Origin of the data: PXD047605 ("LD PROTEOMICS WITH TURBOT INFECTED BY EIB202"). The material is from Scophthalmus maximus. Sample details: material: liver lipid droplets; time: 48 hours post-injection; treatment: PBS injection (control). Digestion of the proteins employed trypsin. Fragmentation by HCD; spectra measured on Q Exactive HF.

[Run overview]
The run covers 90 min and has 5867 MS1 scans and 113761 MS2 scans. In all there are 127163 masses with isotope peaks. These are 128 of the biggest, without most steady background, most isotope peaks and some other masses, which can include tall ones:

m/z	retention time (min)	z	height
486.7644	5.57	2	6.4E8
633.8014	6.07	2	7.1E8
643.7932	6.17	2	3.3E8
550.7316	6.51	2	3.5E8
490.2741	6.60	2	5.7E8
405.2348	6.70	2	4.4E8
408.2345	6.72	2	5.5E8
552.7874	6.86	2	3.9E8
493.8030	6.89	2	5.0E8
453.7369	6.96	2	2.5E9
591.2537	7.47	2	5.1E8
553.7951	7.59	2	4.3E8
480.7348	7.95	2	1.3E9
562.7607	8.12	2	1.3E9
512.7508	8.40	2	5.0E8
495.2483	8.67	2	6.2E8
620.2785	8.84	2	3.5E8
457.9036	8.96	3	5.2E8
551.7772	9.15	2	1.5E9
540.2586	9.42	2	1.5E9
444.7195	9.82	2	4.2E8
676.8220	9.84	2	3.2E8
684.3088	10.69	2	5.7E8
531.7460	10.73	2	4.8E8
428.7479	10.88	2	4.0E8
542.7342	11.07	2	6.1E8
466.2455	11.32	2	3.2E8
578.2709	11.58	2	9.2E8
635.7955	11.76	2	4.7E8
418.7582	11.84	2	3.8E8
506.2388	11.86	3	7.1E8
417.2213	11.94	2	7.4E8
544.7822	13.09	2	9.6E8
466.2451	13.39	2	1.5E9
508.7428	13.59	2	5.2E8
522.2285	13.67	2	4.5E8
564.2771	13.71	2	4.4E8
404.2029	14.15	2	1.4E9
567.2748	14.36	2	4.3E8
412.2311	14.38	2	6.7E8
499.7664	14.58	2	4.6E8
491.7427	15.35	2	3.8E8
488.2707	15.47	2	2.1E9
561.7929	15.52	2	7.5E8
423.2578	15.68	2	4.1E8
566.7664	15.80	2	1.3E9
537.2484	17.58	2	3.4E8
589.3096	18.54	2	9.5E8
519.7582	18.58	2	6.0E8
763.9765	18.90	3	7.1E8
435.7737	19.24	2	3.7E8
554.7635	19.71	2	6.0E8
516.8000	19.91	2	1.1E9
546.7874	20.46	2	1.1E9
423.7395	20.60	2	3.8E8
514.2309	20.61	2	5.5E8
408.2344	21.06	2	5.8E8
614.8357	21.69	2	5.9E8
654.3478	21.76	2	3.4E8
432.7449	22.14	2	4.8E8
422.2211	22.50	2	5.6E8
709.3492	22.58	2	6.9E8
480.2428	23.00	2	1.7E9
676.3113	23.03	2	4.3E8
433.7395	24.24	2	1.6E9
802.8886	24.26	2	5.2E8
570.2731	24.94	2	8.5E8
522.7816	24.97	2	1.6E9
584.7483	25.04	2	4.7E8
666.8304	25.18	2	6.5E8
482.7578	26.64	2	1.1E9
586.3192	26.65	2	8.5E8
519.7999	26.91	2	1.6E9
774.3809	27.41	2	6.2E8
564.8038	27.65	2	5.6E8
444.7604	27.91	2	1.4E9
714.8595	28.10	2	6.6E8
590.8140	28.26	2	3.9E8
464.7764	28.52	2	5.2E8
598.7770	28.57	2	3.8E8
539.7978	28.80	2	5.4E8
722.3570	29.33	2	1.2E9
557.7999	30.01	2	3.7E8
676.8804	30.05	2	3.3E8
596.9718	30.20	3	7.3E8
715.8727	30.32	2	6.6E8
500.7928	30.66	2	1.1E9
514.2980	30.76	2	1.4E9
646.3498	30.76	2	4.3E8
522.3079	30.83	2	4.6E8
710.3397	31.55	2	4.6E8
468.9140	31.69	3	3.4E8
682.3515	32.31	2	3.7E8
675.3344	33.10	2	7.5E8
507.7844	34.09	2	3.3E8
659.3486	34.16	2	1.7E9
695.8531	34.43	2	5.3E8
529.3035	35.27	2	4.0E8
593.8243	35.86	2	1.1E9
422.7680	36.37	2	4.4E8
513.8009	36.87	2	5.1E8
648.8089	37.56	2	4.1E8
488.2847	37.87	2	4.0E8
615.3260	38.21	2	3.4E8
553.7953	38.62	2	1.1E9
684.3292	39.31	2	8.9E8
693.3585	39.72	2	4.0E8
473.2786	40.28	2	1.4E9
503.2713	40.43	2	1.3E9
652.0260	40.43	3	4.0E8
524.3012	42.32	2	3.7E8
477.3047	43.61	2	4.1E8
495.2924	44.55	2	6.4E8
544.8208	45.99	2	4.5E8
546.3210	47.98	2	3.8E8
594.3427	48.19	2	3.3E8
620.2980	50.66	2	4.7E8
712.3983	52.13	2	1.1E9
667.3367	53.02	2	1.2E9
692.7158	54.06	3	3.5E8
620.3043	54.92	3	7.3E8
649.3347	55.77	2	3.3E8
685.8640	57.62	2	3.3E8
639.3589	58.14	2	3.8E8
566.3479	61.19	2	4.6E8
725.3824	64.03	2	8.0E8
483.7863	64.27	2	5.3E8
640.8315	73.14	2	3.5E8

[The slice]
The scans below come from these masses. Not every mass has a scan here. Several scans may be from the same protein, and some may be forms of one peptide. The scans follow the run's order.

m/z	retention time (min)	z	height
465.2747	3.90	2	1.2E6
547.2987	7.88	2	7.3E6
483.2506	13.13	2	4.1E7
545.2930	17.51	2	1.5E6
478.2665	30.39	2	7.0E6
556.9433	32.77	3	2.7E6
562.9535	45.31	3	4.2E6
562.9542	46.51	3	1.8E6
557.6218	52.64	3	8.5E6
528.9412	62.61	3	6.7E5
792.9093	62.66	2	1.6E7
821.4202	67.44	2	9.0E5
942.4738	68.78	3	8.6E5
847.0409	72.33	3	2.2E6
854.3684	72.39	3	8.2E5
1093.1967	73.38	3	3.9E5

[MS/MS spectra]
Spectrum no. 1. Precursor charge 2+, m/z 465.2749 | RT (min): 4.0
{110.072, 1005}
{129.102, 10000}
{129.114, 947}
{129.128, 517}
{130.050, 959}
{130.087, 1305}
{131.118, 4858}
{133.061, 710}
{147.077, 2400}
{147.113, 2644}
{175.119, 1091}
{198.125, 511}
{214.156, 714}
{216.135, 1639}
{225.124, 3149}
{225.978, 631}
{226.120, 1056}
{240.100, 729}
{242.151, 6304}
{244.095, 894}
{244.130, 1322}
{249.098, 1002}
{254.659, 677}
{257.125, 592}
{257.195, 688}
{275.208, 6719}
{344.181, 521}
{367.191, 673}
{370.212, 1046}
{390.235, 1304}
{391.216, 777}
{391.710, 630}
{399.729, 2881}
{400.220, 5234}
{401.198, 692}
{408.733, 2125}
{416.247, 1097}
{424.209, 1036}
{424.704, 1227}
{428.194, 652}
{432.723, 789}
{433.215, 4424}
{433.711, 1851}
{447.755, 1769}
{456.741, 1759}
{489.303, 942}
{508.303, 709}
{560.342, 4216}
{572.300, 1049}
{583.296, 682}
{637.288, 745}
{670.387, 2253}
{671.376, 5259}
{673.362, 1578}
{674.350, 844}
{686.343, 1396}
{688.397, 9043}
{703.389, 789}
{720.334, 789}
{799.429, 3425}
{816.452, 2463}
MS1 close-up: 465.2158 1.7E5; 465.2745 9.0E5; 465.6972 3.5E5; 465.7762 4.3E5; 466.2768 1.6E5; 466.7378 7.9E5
Peak identities: y1 +K = 147.113 | y2 +K = 275.208 | y3 +D = 390.235 | y4 +V = 489.303 | y5 +A = 560.342 | y6 +Q = 688.397 | y7 +Q = 816.452 | y7++ = 408.733 | b2 +IQ = 242.151 | b3 +Q = 370.212 | y1-H2O = 129.102 | y1-NH3 = 130.087 | y2-H2O = 257.195 | y6-H2O = 670.387 | y6-NH3 = 671.376 | y7-NH3 = 799.429 | y7-H2O++ = 399.729 | y7-NH3++ = 400.220 | b2-NH3 = 225.124 | a2 = 214.156 | int(DK-CO) = 216.135 | int(DK) = 244.130 | int(QQ) = 257.125
Best match: IQQAVDKK
Confidence: confident
Also possible: nothing close
Source protein: Beta-enolase (eno3, A0A8D2ZWF3)

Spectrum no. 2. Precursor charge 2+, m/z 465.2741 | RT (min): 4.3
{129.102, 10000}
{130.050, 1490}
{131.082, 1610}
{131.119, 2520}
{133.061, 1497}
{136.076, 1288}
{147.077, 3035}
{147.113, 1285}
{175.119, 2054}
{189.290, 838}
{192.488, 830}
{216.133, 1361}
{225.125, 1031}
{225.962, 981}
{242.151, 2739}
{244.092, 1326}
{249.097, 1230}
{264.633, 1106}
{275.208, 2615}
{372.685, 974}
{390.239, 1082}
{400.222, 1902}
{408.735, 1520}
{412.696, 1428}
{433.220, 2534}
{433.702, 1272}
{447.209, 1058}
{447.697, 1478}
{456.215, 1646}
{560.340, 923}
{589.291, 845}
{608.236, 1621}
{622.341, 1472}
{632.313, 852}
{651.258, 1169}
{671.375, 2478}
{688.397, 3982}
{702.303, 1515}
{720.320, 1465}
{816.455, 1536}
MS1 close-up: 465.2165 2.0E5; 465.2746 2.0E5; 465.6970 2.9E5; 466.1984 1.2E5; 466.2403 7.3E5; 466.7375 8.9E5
Same precursor as scan 1 and at about the same time. The peaks in common include that scan's b2, y1, y2, y3, y5, y6, y7 and y7++.
Peak identities: y1 +K = 147.113 | y2 +K = 275.208 | y3 +D = 390.239 | y5 +AV = 560.340 | y6 +Q = 688.397 | y7 +Q = 816.455 | y7++ = 408.735 | b2 +IQ = 242.151 | y1-H2O = 129.102 | y6-NH3 = 671.375 | y7-NH3++ = 400.222 | b2-NH3 = 225.125
Best match: IQQAVDKK
Confidence: confident
Also possible: nothing close
Source protein: Beta-enolase (eno3, A0A8D2ZWF3)

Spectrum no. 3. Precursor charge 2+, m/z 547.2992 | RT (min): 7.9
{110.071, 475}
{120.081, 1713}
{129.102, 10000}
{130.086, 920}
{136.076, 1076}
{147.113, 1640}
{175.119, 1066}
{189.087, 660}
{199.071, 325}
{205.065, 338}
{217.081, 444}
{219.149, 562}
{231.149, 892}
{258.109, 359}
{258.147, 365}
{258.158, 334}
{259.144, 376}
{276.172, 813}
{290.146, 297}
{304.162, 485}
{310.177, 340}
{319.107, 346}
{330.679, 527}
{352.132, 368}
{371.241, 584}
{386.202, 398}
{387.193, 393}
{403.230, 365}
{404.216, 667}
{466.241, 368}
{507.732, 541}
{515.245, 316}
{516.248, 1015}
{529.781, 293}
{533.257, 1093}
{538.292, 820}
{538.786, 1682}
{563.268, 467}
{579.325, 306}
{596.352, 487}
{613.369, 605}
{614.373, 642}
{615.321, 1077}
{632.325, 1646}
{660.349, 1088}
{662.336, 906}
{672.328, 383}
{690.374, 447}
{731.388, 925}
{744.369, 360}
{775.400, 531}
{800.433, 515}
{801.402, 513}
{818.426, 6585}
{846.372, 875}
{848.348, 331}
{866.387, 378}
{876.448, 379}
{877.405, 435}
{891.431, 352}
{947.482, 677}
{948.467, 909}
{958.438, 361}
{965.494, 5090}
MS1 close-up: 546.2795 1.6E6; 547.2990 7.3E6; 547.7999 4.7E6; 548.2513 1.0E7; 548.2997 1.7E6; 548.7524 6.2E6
Peak identities: y1 +K = 147.113 | y3 +QE = 404.216 | y4 +E = 533.257 | y5 +V = 632.325 | y6 +V = 731.388 | y8 +FS = 965.494 | b2 +KF = 276.172 | b6 = 690.374 | b8 +QE = 947.482 | y1-H2O = 129.102 | y1-NH3 = 130.086 | y2-H2O = 258.147 | y3-H2O = 386.202 | y3-NH3 = 387.193 | y4-H2O = 515.245 | y8-NH3 = 948.467 | b2-H2O = 258.158 | b2-NH3 = 259.144 | b7-H2O = 800.433 | b7-NH3 = 801.402 | precursor-H2O++ = 538.292 | precursor-NH3++ = 538.786 | int(EQ) = 258.109 | Imm-F = 120.081
Best match: KFSVVEQEK
Confidence: confident
Also possible: nothing close
Source protein: Beta-enolase (eno3, A0A8D2ZWF3)
Apparently also in the isolation window: M(+15.99)GFEPHAYK, 2+, precursor 548.25. Ions: b2 = 205.065 | y2 = 310.177 | b3 = 352.132 | y5 = 615.321 | y6 = 744.369 | y7 = 891.431

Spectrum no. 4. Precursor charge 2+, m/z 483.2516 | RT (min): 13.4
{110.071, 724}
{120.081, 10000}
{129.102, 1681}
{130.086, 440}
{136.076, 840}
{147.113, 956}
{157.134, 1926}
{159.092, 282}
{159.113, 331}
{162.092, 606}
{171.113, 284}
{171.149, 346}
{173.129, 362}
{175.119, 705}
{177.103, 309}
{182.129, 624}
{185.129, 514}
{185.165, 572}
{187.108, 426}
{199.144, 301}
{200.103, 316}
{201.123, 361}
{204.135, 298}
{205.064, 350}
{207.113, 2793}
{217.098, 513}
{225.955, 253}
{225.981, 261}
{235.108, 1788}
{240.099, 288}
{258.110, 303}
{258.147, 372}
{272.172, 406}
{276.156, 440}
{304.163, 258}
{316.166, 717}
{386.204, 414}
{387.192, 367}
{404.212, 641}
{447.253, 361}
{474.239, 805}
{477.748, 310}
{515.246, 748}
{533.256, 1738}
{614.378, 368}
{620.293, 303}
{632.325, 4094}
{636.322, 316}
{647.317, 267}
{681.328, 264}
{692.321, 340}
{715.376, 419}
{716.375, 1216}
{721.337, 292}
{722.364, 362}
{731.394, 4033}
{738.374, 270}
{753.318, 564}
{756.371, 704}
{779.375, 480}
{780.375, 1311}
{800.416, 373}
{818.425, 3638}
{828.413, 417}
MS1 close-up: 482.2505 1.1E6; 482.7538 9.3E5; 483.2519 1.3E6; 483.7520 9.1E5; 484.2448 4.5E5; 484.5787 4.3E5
Compared with scan 3, this peptide measures about 128.10 Da lighter. Recurring here: scan 3's y1, y3, y4, y5 and y6.
Peak identities: y1 +K = 147.113 | y2 +E = 276.156 | y3 +Q = 404.212 | y4 +E = 533.256 | y5 +V = 632.325 | y6 +V = 731.394 | y7 +S = 818.425 | b2 +FS = 235.108 | y1-H2O = 129.102 | y1-NH3 = 130.086 | y2-H2O = 258.147 | y3-H2O = 386.204 | y3-NH3 = 387.192 | y4-H2O = 515.246 | y7-H2O = 800.416 | b2-H2O = 217.098 | b3-H2O = 316.166 | a2 = 207.113 | int(SV-CO) = 159.113 | int(VV-CO) = 171.149 | int(SV) = 187.108 | int(VV) = 199.144 | int(EQ-H2O) = 240.099 | int(EQ) = 258.110 | Imm-F = 120.081
Best match: FSVVEQEK
Confidence: confident
Also possible: nothing close
Source protein: Beta-enolase (eno3, A0A8D2ZWF3)

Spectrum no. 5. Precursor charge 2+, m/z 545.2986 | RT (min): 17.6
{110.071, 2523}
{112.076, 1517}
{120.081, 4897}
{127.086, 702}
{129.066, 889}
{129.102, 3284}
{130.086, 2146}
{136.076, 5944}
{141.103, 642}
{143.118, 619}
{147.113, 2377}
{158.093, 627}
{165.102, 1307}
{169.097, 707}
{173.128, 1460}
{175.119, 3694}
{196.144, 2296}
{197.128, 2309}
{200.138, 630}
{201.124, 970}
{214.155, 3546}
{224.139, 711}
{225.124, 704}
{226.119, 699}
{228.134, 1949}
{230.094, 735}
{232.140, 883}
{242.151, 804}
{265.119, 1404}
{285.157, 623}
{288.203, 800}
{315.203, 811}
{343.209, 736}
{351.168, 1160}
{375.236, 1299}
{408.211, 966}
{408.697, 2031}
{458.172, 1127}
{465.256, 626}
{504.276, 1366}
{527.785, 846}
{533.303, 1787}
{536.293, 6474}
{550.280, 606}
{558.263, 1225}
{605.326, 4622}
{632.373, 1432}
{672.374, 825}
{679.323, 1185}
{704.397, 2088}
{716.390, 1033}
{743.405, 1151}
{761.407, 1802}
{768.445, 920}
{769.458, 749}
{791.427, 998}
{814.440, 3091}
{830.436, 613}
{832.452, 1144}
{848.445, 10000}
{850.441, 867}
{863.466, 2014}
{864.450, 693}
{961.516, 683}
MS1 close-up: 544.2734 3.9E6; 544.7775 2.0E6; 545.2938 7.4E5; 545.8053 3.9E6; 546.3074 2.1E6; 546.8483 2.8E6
Peak identities: y1 +R = 175.119 | y2 +I = 288.203 | y3 +S = 375.236 | y4 +E = 504.276 | y5 +T = 605.326 | y6 +V = 704.397 | y7 +S = 791.427 | y8 +G = 848.445 | b2 +QI = 242.151 | y1-NH3 = 158.093 | y8-H2O = 830.436 | b2-H2O = 224.139 | b2-NH3 = 225.124 | a2 = 214.155 | precursor-H2O++ = 536.293
Best match: QIGSVTESIR
Confidence: confident
Also possible: nothing close
Source protein: Beta-enolase (eno3, A0A8D2ZWF3)

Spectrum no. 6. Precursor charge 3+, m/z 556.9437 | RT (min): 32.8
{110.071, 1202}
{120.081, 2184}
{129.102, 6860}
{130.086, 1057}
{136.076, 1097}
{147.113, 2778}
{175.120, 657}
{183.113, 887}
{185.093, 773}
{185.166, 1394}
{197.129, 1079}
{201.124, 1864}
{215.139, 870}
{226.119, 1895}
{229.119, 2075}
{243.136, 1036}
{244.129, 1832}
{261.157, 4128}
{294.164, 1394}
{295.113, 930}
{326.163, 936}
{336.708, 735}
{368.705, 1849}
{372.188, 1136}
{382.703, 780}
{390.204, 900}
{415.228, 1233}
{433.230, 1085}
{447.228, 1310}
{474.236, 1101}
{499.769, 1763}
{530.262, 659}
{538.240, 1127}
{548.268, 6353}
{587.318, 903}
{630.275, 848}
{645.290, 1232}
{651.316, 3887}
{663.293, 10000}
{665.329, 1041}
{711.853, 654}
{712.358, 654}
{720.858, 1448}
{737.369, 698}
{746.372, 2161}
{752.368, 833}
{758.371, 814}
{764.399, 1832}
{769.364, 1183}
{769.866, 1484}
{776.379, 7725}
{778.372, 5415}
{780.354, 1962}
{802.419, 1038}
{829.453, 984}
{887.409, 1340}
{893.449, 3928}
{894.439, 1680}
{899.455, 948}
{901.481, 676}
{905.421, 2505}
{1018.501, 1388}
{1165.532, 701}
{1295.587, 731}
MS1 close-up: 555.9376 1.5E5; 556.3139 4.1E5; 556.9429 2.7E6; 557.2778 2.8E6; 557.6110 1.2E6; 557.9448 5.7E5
Peak identities: y1 +K = 147.113 | y2 +N = 261.157 | y3 +E = 390.204 | y5 +GT = 548.268 | y6 +D = 663.293 | y7 +L = 776.379 | y8 +E = 905.421 | y9 +L = 1018.501 | y10 +M(+15.99) = 1165.532 | y12++ +KF = 720.858 | y13++ +D = 778.372 | b2 +ID = 229.119 | b5 +KFM(+15.99) = 651.316 | b5++ = 326.163 | b6 +L = 764.399 | b6++ = 382.703 | b7 +E = 893.449 | b7++ = 447.228 | y1-H2O = 129.102 | y1-NH3 = 130.086 | y2-NH3 = 244.129 | y3-H2O = 372.188 | y5-H2O = 530.262 | y6-H2O = 645.290 | y7-H2O = 758.371 | y8-H2O = 887.409 | y11-NH3 = 1295.587 | y12-H2O++ = 711.853 | y13-CH4SO++ = 746.372 | y13-H2O++ = 769.364 | y13-NH3++ = 769.866 | b5-CH4SO = 587.318 | a2 = 201.124 | int(LE-CO) = 215.139 | int(LE) = 243.136 | int(FM(+15.99)) = 295.113 | Imm-F = 120.081 | y12-H2O++ iso1 = 712.358
Best match: IDKFM(+15.99)LELDGTENK
Confidence: confident
Also possible: nothing close
Source protein: Beta-enolase (eno3, A0A8D2ZWF3)

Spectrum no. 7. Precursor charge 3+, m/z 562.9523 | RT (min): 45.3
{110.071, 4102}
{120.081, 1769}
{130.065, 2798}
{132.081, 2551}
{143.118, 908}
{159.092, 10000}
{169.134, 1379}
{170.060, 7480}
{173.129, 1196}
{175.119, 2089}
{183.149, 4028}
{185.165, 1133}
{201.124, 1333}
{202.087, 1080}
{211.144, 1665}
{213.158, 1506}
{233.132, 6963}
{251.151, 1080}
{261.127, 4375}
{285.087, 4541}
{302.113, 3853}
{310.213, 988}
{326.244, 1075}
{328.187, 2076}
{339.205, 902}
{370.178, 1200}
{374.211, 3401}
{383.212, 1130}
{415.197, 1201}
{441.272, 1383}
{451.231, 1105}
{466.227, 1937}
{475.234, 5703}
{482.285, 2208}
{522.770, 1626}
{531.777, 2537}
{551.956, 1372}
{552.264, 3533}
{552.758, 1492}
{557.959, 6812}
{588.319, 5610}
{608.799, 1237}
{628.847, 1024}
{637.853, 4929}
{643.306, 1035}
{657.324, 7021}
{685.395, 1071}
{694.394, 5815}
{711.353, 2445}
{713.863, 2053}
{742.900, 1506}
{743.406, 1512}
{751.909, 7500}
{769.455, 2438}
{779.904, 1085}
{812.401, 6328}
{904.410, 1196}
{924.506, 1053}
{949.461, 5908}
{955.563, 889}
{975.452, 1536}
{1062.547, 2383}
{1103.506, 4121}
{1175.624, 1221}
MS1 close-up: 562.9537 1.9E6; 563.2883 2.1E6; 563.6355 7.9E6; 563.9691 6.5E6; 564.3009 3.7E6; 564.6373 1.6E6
Peak identities: y1 +R = 175.119 | y5 = 643.306 | y7 +NF = 904.410 | y8 +A = 975.452 | y10 +GA = 1103.506 | y10++ = 552.264 | y11++ +I = 608.799 | y12++ +P = 657.324 | y13++ +L = 713.863 | b2 +M(+15.99)I = 261.127 | b3 +L = 374.211 | b3-CH4SO = 310.213 | b7-H2O = 694.394 | a2 = 233.132 | int(PIGA) = 339.205 | Imm-H = 110.071 | Imm-F = 120.081
Best match: M(+15.99)ILPIGAANFHEAMR
Confidence: confident
Also possible: nothing close
Source protein: Beta-enolase (eno3, A0A8D2ZWF3)

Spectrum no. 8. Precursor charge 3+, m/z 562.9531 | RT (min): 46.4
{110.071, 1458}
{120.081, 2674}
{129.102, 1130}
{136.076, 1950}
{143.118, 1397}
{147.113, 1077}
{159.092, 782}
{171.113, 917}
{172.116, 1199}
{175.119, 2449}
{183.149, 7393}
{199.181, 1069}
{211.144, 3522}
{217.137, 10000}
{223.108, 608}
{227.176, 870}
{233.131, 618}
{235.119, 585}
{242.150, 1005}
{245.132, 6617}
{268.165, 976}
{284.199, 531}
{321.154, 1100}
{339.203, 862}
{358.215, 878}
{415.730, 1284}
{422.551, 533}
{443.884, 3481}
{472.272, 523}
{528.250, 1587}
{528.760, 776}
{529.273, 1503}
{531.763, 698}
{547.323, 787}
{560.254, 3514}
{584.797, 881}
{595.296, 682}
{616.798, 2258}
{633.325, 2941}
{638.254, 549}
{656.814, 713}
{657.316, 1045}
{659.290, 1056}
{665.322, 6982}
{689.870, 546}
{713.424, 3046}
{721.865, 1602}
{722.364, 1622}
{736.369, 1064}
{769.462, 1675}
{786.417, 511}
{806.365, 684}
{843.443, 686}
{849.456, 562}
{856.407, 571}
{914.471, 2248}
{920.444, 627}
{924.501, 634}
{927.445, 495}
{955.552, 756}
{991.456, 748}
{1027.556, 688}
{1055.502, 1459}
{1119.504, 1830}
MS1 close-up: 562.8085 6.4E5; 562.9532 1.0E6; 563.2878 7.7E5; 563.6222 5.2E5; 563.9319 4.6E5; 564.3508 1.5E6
Peak identities: y1 +R = 175.119 | y5 = 659.290 | y6 +F = 806.365 | y8 +AN = 991.456 | y10 +GA = 1119.504 | y10++ = 560.254 | y11++ +I = 616.798 | y12++ +P = 665.322 | y12+++ = 443.884 | y13++ +L = 721.865 | b2 +MI = 245.132 | b3 +L = 358.215 | y5-CH4SO = 595.296 | y7-CH4SO = 856.407 | y8-CH4SO = 927.445 | y10-CH4SO = 1055.502 | y11-CH4SO++ = 584.797 | y12-CH4SO++ = 633.325 | y12-NH3++ = 656.814 | y13-CH4SO++ = 689.870 | a2 = 217.137 | int(IG-CO) = 143.118 | int(IG) = 171.113 | int(LP-CO) = 183.149 | int(IL-CO) = 199.181 | int(LP) = 211.144 | int(IL) = 227.176 | int(IGA) = 242.150 | int(PIG) = 268.165 | int(PIGA) = 339.203 | Imm-H = 110.071 | Imm-F = 120.081 | y12-NH3++ iso1 = 657.316 | y13++ iso1 = 722.364
Best match: MILPIGAANFHEAM(+15.99)R
Confidence: confident
Also possible: nothing close
Source protein: Beta-enolase (eno3, A0A8D2ZWF3)

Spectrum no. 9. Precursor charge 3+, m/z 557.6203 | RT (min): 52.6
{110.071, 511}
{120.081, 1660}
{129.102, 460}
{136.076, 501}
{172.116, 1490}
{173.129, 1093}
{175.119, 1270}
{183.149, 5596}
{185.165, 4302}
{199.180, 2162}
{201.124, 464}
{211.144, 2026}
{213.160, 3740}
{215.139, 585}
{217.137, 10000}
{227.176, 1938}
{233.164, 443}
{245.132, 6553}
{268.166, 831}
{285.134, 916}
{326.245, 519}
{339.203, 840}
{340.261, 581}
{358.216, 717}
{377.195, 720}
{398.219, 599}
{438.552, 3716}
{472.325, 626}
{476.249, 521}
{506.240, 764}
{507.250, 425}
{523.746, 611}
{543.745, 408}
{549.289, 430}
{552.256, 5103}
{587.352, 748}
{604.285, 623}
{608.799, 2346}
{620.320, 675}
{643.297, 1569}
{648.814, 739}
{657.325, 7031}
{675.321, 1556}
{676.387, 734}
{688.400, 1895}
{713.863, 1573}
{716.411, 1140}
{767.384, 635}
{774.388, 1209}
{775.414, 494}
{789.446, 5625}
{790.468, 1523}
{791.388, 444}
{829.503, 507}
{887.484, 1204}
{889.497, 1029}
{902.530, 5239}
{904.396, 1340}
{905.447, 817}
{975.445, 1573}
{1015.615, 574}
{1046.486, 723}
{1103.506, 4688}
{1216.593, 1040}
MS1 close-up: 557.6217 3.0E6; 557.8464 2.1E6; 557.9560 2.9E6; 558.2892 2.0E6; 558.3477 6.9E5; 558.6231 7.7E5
Compared with scan 7, this peptide measures about 16.00 Da lighter. Shared peaks include that scan's y1, y5, y8, y10, y10++, y11++, y12++ and y13++. Moved by the same mass: that scan's b2 to 245.132, b3 to 358.216.
Peak identities: y1 +R = 175.119 | y3 +AM = 377.195 | y4 +E = 506.240 | y5 +H = 643.297 | y8 +ANF = 975.445 | y9 +A = 1046.486 | y9++ = 523.746 | y10 +G = 1103.506 | y10++ = 552.256 | y11 +I = 1216.593 | y11++ = 608.799 | y12++ +P = 657.325 | y12+++ = 438.552 | y13++ +L = 713.863 | y13+++ = 476.249 | b2 +MI = 245.132 | b3 +L = 358.216 | y10-NH3++ = 543.745 | y12-NH3++ = 648.814 | a2 = 217.137 | int(LP-CO) = 183.149 | int(IL-CO) = 199.180 | int(LP) = 211.144 | int(IL) = 227.176 | int(PIG) = 268.166 | int(FH) = 285.134 | int(PIGA) = 339.203 | Imm-H = 110.071 | Imm-F = 120.081
Best match: MILPIGAANFHEAMR
Confidence: confident
Also possible: nothing close
Source protein: Beta-enolase (eno3, A0A8D2ZWF3)

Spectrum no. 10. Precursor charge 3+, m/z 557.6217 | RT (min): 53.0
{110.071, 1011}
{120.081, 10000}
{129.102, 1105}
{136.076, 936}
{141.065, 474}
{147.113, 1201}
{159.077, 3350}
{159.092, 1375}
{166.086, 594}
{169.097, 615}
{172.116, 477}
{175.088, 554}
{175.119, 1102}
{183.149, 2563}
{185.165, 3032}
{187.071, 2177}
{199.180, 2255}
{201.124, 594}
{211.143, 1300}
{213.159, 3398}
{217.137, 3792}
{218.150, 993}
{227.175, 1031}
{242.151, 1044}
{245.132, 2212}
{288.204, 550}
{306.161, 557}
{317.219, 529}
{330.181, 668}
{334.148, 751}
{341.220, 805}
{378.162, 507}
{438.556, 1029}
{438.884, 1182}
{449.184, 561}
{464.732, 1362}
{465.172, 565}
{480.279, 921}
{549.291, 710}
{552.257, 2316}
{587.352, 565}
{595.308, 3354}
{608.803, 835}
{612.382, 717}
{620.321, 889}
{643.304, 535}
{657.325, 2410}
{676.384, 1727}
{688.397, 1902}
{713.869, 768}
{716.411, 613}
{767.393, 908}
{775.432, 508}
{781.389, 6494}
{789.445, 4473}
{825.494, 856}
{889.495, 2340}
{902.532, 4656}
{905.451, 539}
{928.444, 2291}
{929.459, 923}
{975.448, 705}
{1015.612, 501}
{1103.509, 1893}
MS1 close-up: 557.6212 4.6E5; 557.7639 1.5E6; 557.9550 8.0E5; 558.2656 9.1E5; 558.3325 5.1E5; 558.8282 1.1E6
Same precursor as scan 9 and at about the same time. Shared peaks include scan 9's y5, y8, y10, y10++, y11++, y12++, y12+++ and y13++.
Peak identities: y1 +R = 175.119 | y2 +M = 306.161 | y5 +HEA = 643.304 | y8 +ANF = 975.448 | y10 +GA = 1103.509 | y10++ = 552.257 | y11++ +I = 608.803 | y12++ +P = 657.325 | y12+++ = 438.556 | y13++ +L = 713.869 | b2 +MI = 245.132 | a2 = 217.137 | int(IGA) = 242.151 | Imm-H = 110.071 | Imm-F = 120.081
Best match: MILPIGAANFHEAMR
Confidence: confident
Also possible: nothing close
Source protein: Beta-enolase (eno3, A0A8D2ZWF3)

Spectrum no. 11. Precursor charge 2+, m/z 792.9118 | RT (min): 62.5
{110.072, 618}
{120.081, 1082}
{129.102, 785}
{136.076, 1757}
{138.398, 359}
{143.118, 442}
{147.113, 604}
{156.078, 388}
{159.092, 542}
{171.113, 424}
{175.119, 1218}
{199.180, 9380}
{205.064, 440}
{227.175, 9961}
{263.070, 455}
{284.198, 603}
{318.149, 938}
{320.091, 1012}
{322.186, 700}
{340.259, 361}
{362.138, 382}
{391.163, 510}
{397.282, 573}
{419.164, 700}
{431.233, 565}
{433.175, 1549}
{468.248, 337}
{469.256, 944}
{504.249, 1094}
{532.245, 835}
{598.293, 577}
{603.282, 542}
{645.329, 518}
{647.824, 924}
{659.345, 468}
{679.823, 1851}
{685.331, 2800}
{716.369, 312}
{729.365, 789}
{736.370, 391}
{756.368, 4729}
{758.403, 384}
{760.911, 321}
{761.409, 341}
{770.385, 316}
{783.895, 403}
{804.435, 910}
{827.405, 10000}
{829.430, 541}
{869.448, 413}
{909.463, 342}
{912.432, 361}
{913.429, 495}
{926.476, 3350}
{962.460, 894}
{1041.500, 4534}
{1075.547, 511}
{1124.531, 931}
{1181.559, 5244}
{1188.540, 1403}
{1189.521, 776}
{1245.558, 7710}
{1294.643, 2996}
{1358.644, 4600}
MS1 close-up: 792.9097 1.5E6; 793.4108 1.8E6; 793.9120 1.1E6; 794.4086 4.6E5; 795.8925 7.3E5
Peak identities: y1 +R = 175.119 | y2 +F = 322.186 | y3 +F = 469.256 | y4 +E = 598.293 | y5 +S = 685.331 | y6 +A = 756.368 | y7 +A = 827.405 | y8 +V = 926.476 | y9 +D = 1041.500 | y10 +M(+15.99) = 1188.540 | y11 +G = 1245.558 | y12 +I = 1358.644 | y12++ = 679.823 | y13++ +I = 736.370 | b2 +II = 227.175 | b3 +I = 340.259 | b4 +G = 397.282 | b6 +M(+15.99)D = 659.345 | y10-CH4SO = 1124.531 | y11-CH4SO = 1181.559 | y12-CH4SO = 1294.643 | y12-CH4SO++ = 647.824 | a2 = 199.180 | precursor-CH4SO++ = 760.911 | int(IG-CO) = 143.118 | int(IG) = 171.113 | int(GM(+15.99)) = 205.064 | int(M(+15.99)D) = 263.070 | int(IIG) = 284.198 | int(IGM(+15.99)) = 318.149 | int(GM(+15.99)D) = 320.091 | int(M(+15.99)DV) = 362.138 | int(IIGM(+15.99)) = 431.233 | int(IGM(+15.99)D) = 433.175 | Imm-F = 120.081 | precursor-CH4SO++ iso1 = 761.409
Best match: IIIGM(+15.99)DVAASEFFR
Confidence: confident
Also possible: nothing close
Source protein: Beta-enolase (eno3, A0A8D2ZWF3)

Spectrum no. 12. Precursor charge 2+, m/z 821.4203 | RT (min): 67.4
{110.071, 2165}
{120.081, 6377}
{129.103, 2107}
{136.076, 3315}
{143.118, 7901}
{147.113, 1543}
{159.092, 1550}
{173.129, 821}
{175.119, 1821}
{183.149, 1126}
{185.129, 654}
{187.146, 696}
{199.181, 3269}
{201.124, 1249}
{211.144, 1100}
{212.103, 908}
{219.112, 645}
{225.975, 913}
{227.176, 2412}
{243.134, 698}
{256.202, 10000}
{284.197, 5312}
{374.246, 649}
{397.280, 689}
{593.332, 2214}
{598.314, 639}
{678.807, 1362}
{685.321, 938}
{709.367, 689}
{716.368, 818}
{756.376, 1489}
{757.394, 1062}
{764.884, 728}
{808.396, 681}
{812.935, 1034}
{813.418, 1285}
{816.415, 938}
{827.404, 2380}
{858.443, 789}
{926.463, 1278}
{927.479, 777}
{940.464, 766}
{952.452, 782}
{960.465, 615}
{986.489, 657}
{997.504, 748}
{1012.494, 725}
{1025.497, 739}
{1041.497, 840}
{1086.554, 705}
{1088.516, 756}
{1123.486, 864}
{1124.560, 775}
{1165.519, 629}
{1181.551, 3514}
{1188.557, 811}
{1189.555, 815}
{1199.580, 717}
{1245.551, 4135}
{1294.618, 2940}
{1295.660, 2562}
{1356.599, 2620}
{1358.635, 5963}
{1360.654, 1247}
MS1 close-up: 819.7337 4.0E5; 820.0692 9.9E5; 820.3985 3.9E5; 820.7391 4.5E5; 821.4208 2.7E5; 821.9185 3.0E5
Compared with scan 11, the neutral mass is about 57.02 Da heavier. Recurring here: scan 11's y5, y6, y7, y8, y9, y10, y11 and y12. Moved by the same mass: scan 11's b2 to 284.197, b3 to 397.280, b6 to 716.368.
Peak identities: y1 +R = 175.119 | y5 = 685.321 | y6 +A = 756.376 | y7 +A = 827.404 | y8 +V = 926.463 | y9 +D = 1041.497 | y10 +M(+15.99) = 1188.557 | y11 +G = 1245.551 | y12 +I = 1358.635 | b2 +(+57.02)-II = 284.197 | b3 +I = 397.280 | b6 +GM(+15.99)D = 716.368 | y11-CH4SO = 1181.551 | a1 = 143.118 | a2 = 256.202 | int(II-CO) = 199.181 | int(II) = 227.176 | Imm-F = 120.081 | y10 iso1 = 1189.555
Best match: (+57.02)-IIIGM(+15.99)DVAASEFFR
Confidence: possible
Also possible: nothing close
Source protein: Beta-enolase (eno3, A0A8D2ZWF3), if the peptide is right

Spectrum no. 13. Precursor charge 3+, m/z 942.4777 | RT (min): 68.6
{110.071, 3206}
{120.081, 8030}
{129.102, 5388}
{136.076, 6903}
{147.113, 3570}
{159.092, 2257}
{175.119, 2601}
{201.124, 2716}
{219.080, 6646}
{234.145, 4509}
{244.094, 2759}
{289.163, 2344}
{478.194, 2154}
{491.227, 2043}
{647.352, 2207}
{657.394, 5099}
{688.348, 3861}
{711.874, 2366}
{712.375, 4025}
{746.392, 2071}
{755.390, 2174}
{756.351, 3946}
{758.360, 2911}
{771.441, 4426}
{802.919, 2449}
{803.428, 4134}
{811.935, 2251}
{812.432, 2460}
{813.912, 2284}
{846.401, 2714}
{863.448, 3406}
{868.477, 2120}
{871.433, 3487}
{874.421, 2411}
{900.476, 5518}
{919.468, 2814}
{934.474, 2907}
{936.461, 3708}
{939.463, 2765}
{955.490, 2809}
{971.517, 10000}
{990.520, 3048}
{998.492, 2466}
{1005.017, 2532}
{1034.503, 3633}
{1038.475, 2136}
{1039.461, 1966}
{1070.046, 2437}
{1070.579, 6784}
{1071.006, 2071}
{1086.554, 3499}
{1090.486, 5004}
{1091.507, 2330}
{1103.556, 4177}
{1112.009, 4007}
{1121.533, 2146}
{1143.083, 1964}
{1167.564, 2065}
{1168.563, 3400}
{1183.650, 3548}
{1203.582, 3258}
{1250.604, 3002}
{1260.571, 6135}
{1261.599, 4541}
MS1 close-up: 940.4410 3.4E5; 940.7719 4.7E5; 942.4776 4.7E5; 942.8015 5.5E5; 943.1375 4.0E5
Peak identities: y1 +K = 147.113 | y2 +S = 234.145 | y6 = 688.348 | y8 +GE = 874.421 | y10 +SE = 1090.486 | y11 +L = 1203.582 | b12++ = 647.352 | b13++ +E = 711.874 | b14++ +S = 755.390 | b15++ +L = 811.935 | b16++ +L = 868.477 | b19++ +SEG = 1005.017 | y1-H2O = 129.102 | y14-NH3++ = 758.360 | b14-H2O++ = 746.392 | b15-H2O++ = 802.919 | b15-NH3++ = 803.428 | precursor-H2O+++ = 936.461 | Imm-H = 110.071 | Imm-F = 120.081 | b13++ iso1 = 712.375 | b15++ iso1 = 812.432
Best match: KPLGFQDLGSHLESLLSEGEPIEDSK
Confidence: probable
Also possible: nothing close
Source protein: Delta-1-pyrroline-5-carboxylate dehydrogenase, mitochondrial (SMAX5B_005587, A0A2U9BEG0)

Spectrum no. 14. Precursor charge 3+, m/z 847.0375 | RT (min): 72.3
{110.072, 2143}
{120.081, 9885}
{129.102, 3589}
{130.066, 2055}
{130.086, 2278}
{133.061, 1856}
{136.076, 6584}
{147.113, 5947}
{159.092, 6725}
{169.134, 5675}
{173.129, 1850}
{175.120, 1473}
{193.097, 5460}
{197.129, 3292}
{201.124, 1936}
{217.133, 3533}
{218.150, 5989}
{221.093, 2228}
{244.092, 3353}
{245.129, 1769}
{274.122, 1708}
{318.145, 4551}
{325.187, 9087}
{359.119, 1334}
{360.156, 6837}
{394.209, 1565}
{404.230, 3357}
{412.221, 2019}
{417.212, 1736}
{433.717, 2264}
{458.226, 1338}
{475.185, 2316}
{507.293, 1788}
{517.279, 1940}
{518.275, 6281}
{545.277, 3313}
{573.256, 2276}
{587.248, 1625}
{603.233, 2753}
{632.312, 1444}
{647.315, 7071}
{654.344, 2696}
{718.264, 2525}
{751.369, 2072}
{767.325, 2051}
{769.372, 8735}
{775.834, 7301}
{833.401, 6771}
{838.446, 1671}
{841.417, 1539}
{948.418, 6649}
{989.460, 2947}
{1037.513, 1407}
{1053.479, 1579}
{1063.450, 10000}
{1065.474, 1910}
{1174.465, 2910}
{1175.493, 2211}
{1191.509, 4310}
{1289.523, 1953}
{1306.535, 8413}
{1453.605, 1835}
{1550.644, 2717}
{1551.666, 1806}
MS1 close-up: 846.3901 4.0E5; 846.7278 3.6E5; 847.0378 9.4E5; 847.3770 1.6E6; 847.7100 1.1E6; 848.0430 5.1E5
Peak identities: y1 +K = 147.113 | y2 +A = 218.150 | y3 +W = 404.230 | y4 +N = 518.275 | y5 +E = 647.315 | y6 +W = 833.401 | y7 +D = 948.418 | y8 +D = 1063.450 | y9 +Q = 1191.509 | y10 +D = 1306.535 | y11 +F = 1453.605 | y12 +P = 1550.644 | y12++ = 775.834 | b2 +GY = 221.093 | b3 +P = 318.145 | b4 +V = 417.212 | b5 +Q = 545.277 | b9 = 989.460 | y1-H2O = 129.102 | y1-NH3 = 130.086 | y2-NH3 = 201.124 | y9-H2O++ = 587.248 | y12-NH3++ = 767.325 | a2 = 193.097 | a5 = 517.279 | int(PV-CO) = 169.134 | int(PV) = 197.129 | int(PF-CO) = 217.133 | int(DQ) = 244.092 | int(PF) = 245.129 | int(PVQ) = 325.187 | int(DQD) = 359.119 | int(DPF) = 360.156 | int(PVQS) = 412.221 | int(QSIE) = 458.226 | int(DPFD) = 475.185 | int(PVQSIE) = 654.344 | int(PFDQDD) = 718.264 | Imm-F = 120.081 | Imm-Y = 136.076 | Imm-W = 159.092
Best match: GYPVQSIEDPFDQDDWENWAK
Confidence: confident
Also possible: nothing close
Source protein: Beta-enolase (eno3, A0A8D2ZWF3)

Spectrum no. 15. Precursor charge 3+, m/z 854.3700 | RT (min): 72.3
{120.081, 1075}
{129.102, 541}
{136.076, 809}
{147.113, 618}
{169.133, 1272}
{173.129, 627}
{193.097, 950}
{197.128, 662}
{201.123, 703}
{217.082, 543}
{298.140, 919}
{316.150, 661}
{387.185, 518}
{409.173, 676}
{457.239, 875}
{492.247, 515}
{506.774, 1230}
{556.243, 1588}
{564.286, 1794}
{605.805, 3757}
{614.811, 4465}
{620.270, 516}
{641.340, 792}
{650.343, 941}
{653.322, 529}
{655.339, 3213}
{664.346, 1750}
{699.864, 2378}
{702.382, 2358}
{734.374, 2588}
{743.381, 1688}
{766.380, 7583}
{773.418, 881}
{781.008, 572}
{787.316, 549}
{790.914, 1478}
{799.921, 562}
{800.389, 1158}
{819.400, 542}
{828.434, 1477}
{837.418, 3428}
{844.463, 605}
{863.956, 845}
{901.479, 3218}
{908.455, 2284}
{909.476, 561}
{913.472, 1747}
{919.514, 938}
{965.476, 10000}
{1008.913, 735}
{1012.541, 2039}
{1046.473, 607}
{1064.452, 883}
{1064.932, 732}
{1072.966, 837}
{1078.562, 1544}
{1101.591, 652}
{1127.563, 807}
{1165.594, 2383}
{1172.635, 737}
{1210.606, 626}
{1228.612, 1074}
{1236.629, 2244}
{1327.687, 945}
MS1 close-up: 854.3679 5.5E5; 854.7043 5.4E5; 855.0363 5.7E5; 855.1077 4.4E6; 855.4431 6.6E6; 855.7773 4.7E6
Peak identities: y1 +K = 147.113 | y16++ = 1008.913 | y19+++ +PVQ = 781.008 | y1-H2O = 129.102 | y2-NH3 = 201.123 | a2 = 193.097 | Imm-F = 120.081 | Imm-Y = 136.076
Best match: GYPVQSIEDPFDQDDWENWAK plus a sodium ion in place of a proton (+21.982 Da), site not determined
Confidence: possible
Also possible: nothing close
Source protein: Beta-enolase (eno3, A0A8D2ZWF3), if the peptide is right

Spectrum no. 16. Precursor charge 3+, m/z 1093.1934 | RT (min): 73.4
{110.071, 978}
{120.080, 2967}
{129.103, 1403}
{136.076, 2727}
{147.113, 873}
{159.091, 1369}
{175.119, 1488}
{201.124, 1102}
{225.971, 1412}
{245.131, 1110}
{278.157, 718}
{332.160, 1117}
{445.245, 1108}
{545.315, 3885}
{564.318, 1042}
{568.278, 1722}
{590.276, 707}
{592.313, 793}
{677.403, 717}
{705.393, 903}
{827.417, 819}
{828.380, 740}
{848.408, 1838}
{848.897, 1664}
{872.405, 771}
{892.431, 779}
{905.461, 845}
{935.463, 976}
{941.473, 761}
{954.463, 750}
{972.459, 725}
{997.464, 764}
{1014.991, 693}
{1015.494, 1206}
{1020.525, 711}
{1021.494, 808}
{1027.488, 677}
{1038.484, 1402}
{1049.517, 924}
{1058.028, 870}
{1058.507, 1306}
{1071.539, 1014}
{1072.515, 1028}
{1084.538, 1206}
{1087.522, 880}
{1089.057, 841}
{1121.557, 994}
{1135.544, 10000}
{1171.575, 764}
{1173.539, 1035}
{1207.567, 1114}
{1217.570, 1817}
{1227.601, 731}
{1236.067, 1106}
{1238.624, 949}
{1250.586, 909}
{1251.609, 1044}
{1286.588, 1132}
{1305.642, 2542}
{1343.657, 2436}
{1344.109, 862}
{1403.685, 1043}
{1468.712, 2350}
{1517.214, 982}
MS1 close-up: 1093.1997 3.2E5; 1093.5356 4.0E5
Peak identities: y1 +K = 147.113 | y2 +M = 278.157 | y5 +PGL = 545.315 | y9 = 1038.484 | y10 +P = 1135.544 | y10++ = 568.278 | y12 +GL = 1305.642 | y13 +Y = 1468.712 | y22++ = 1236.067 | y23++ +T = 1286.588 | b2 +FP = 245.131 | b3 +S = 332.160 | b5 +FI = 592.313 | b6 +L = 705.393 | b10 = 1121.557 | b11 +E = 1250.586 | b18++ = 1014.991 | b19++ +L = 1071.539 | y1-H2O = 129.103 | a5 = 564.318 | a6 = 677.403 | int(PSFI) = 445.245 | Imm-F = 120.080 | Imm-Y = 136.076 | b18++ iso1 = 1015.494
Best match: FPSFILTEGEESKDDIYGLPSNEYPGLMK as its M+1 isotope
Confidence: confident
Also possible: nothing close
Source protein: Pipecolic acid oxidase (PIPOX, A0A8D3CLH1)

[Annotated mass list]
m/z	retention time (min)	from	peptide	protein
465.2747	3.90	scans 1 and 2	IQQAVDKK	eno3
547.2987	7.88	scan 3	KFSVVEQEK	eno3
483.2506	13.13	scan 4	FSVVEQEK	eno3
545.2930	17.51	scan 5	QIGSVTESIR	eno3
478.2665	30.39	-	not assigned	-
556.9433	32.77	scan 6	IDKFM(+15.99)LELDGTENK	eno3
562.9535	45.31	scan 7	M(+15.99)ILPIGAANFHEAMR	eno3
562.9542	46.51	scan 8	MILPIGAANFHEAM(+15.99)R	eno3
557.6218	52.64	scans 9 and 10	MILPIGAANFHEAMR	eno3
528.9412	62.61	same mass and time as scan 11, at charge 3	IIIGM(+15.99)DVAASEFFR	eno3
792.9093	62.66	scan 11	IIIGM(+15.99)DVAASEFFR	eno3
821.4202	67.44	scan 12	(+57.02)-IIIGM(+15.99)DVAASEFFR (uncertain)	eno3, if the peptide is right
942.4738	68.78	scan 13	KPLGFQDLGSHLESLLSEGEPIEDSK	Delta-1-pyrroline-5-carboxylate dehydrogenase, mitochondrial (A0A2U9BEG0)
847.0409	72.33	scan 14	GYPVQSIEDPFDQDDWENWAK	eno3
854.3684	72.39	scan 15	GYPVQSIEDPFDQDDWENWAK, carrying a sodium ion in place of a proton (+21.982 Da) at an undetermined site (only a guess)	eno3, if the peptide is right
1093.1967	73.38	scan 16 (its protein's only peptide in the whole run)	FPSFILTEGEESKDDIYGLPSNEYPGLMK as its M+1 isotope	PIPOX (rests on one peptide)

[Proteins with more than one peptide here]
- Scans 1, 2, 3, 4, 5, 6, 7, 8, 9, 10, 11 and 14: 8 peptides of Beta-enolase (eno3, A0A8D2ZWF3). These scans cover residues 98-120, 186-200, 257-270, 303-323, 345-352 and 363-372 of its 451 residues. Scans 12 and 15 may belong here too.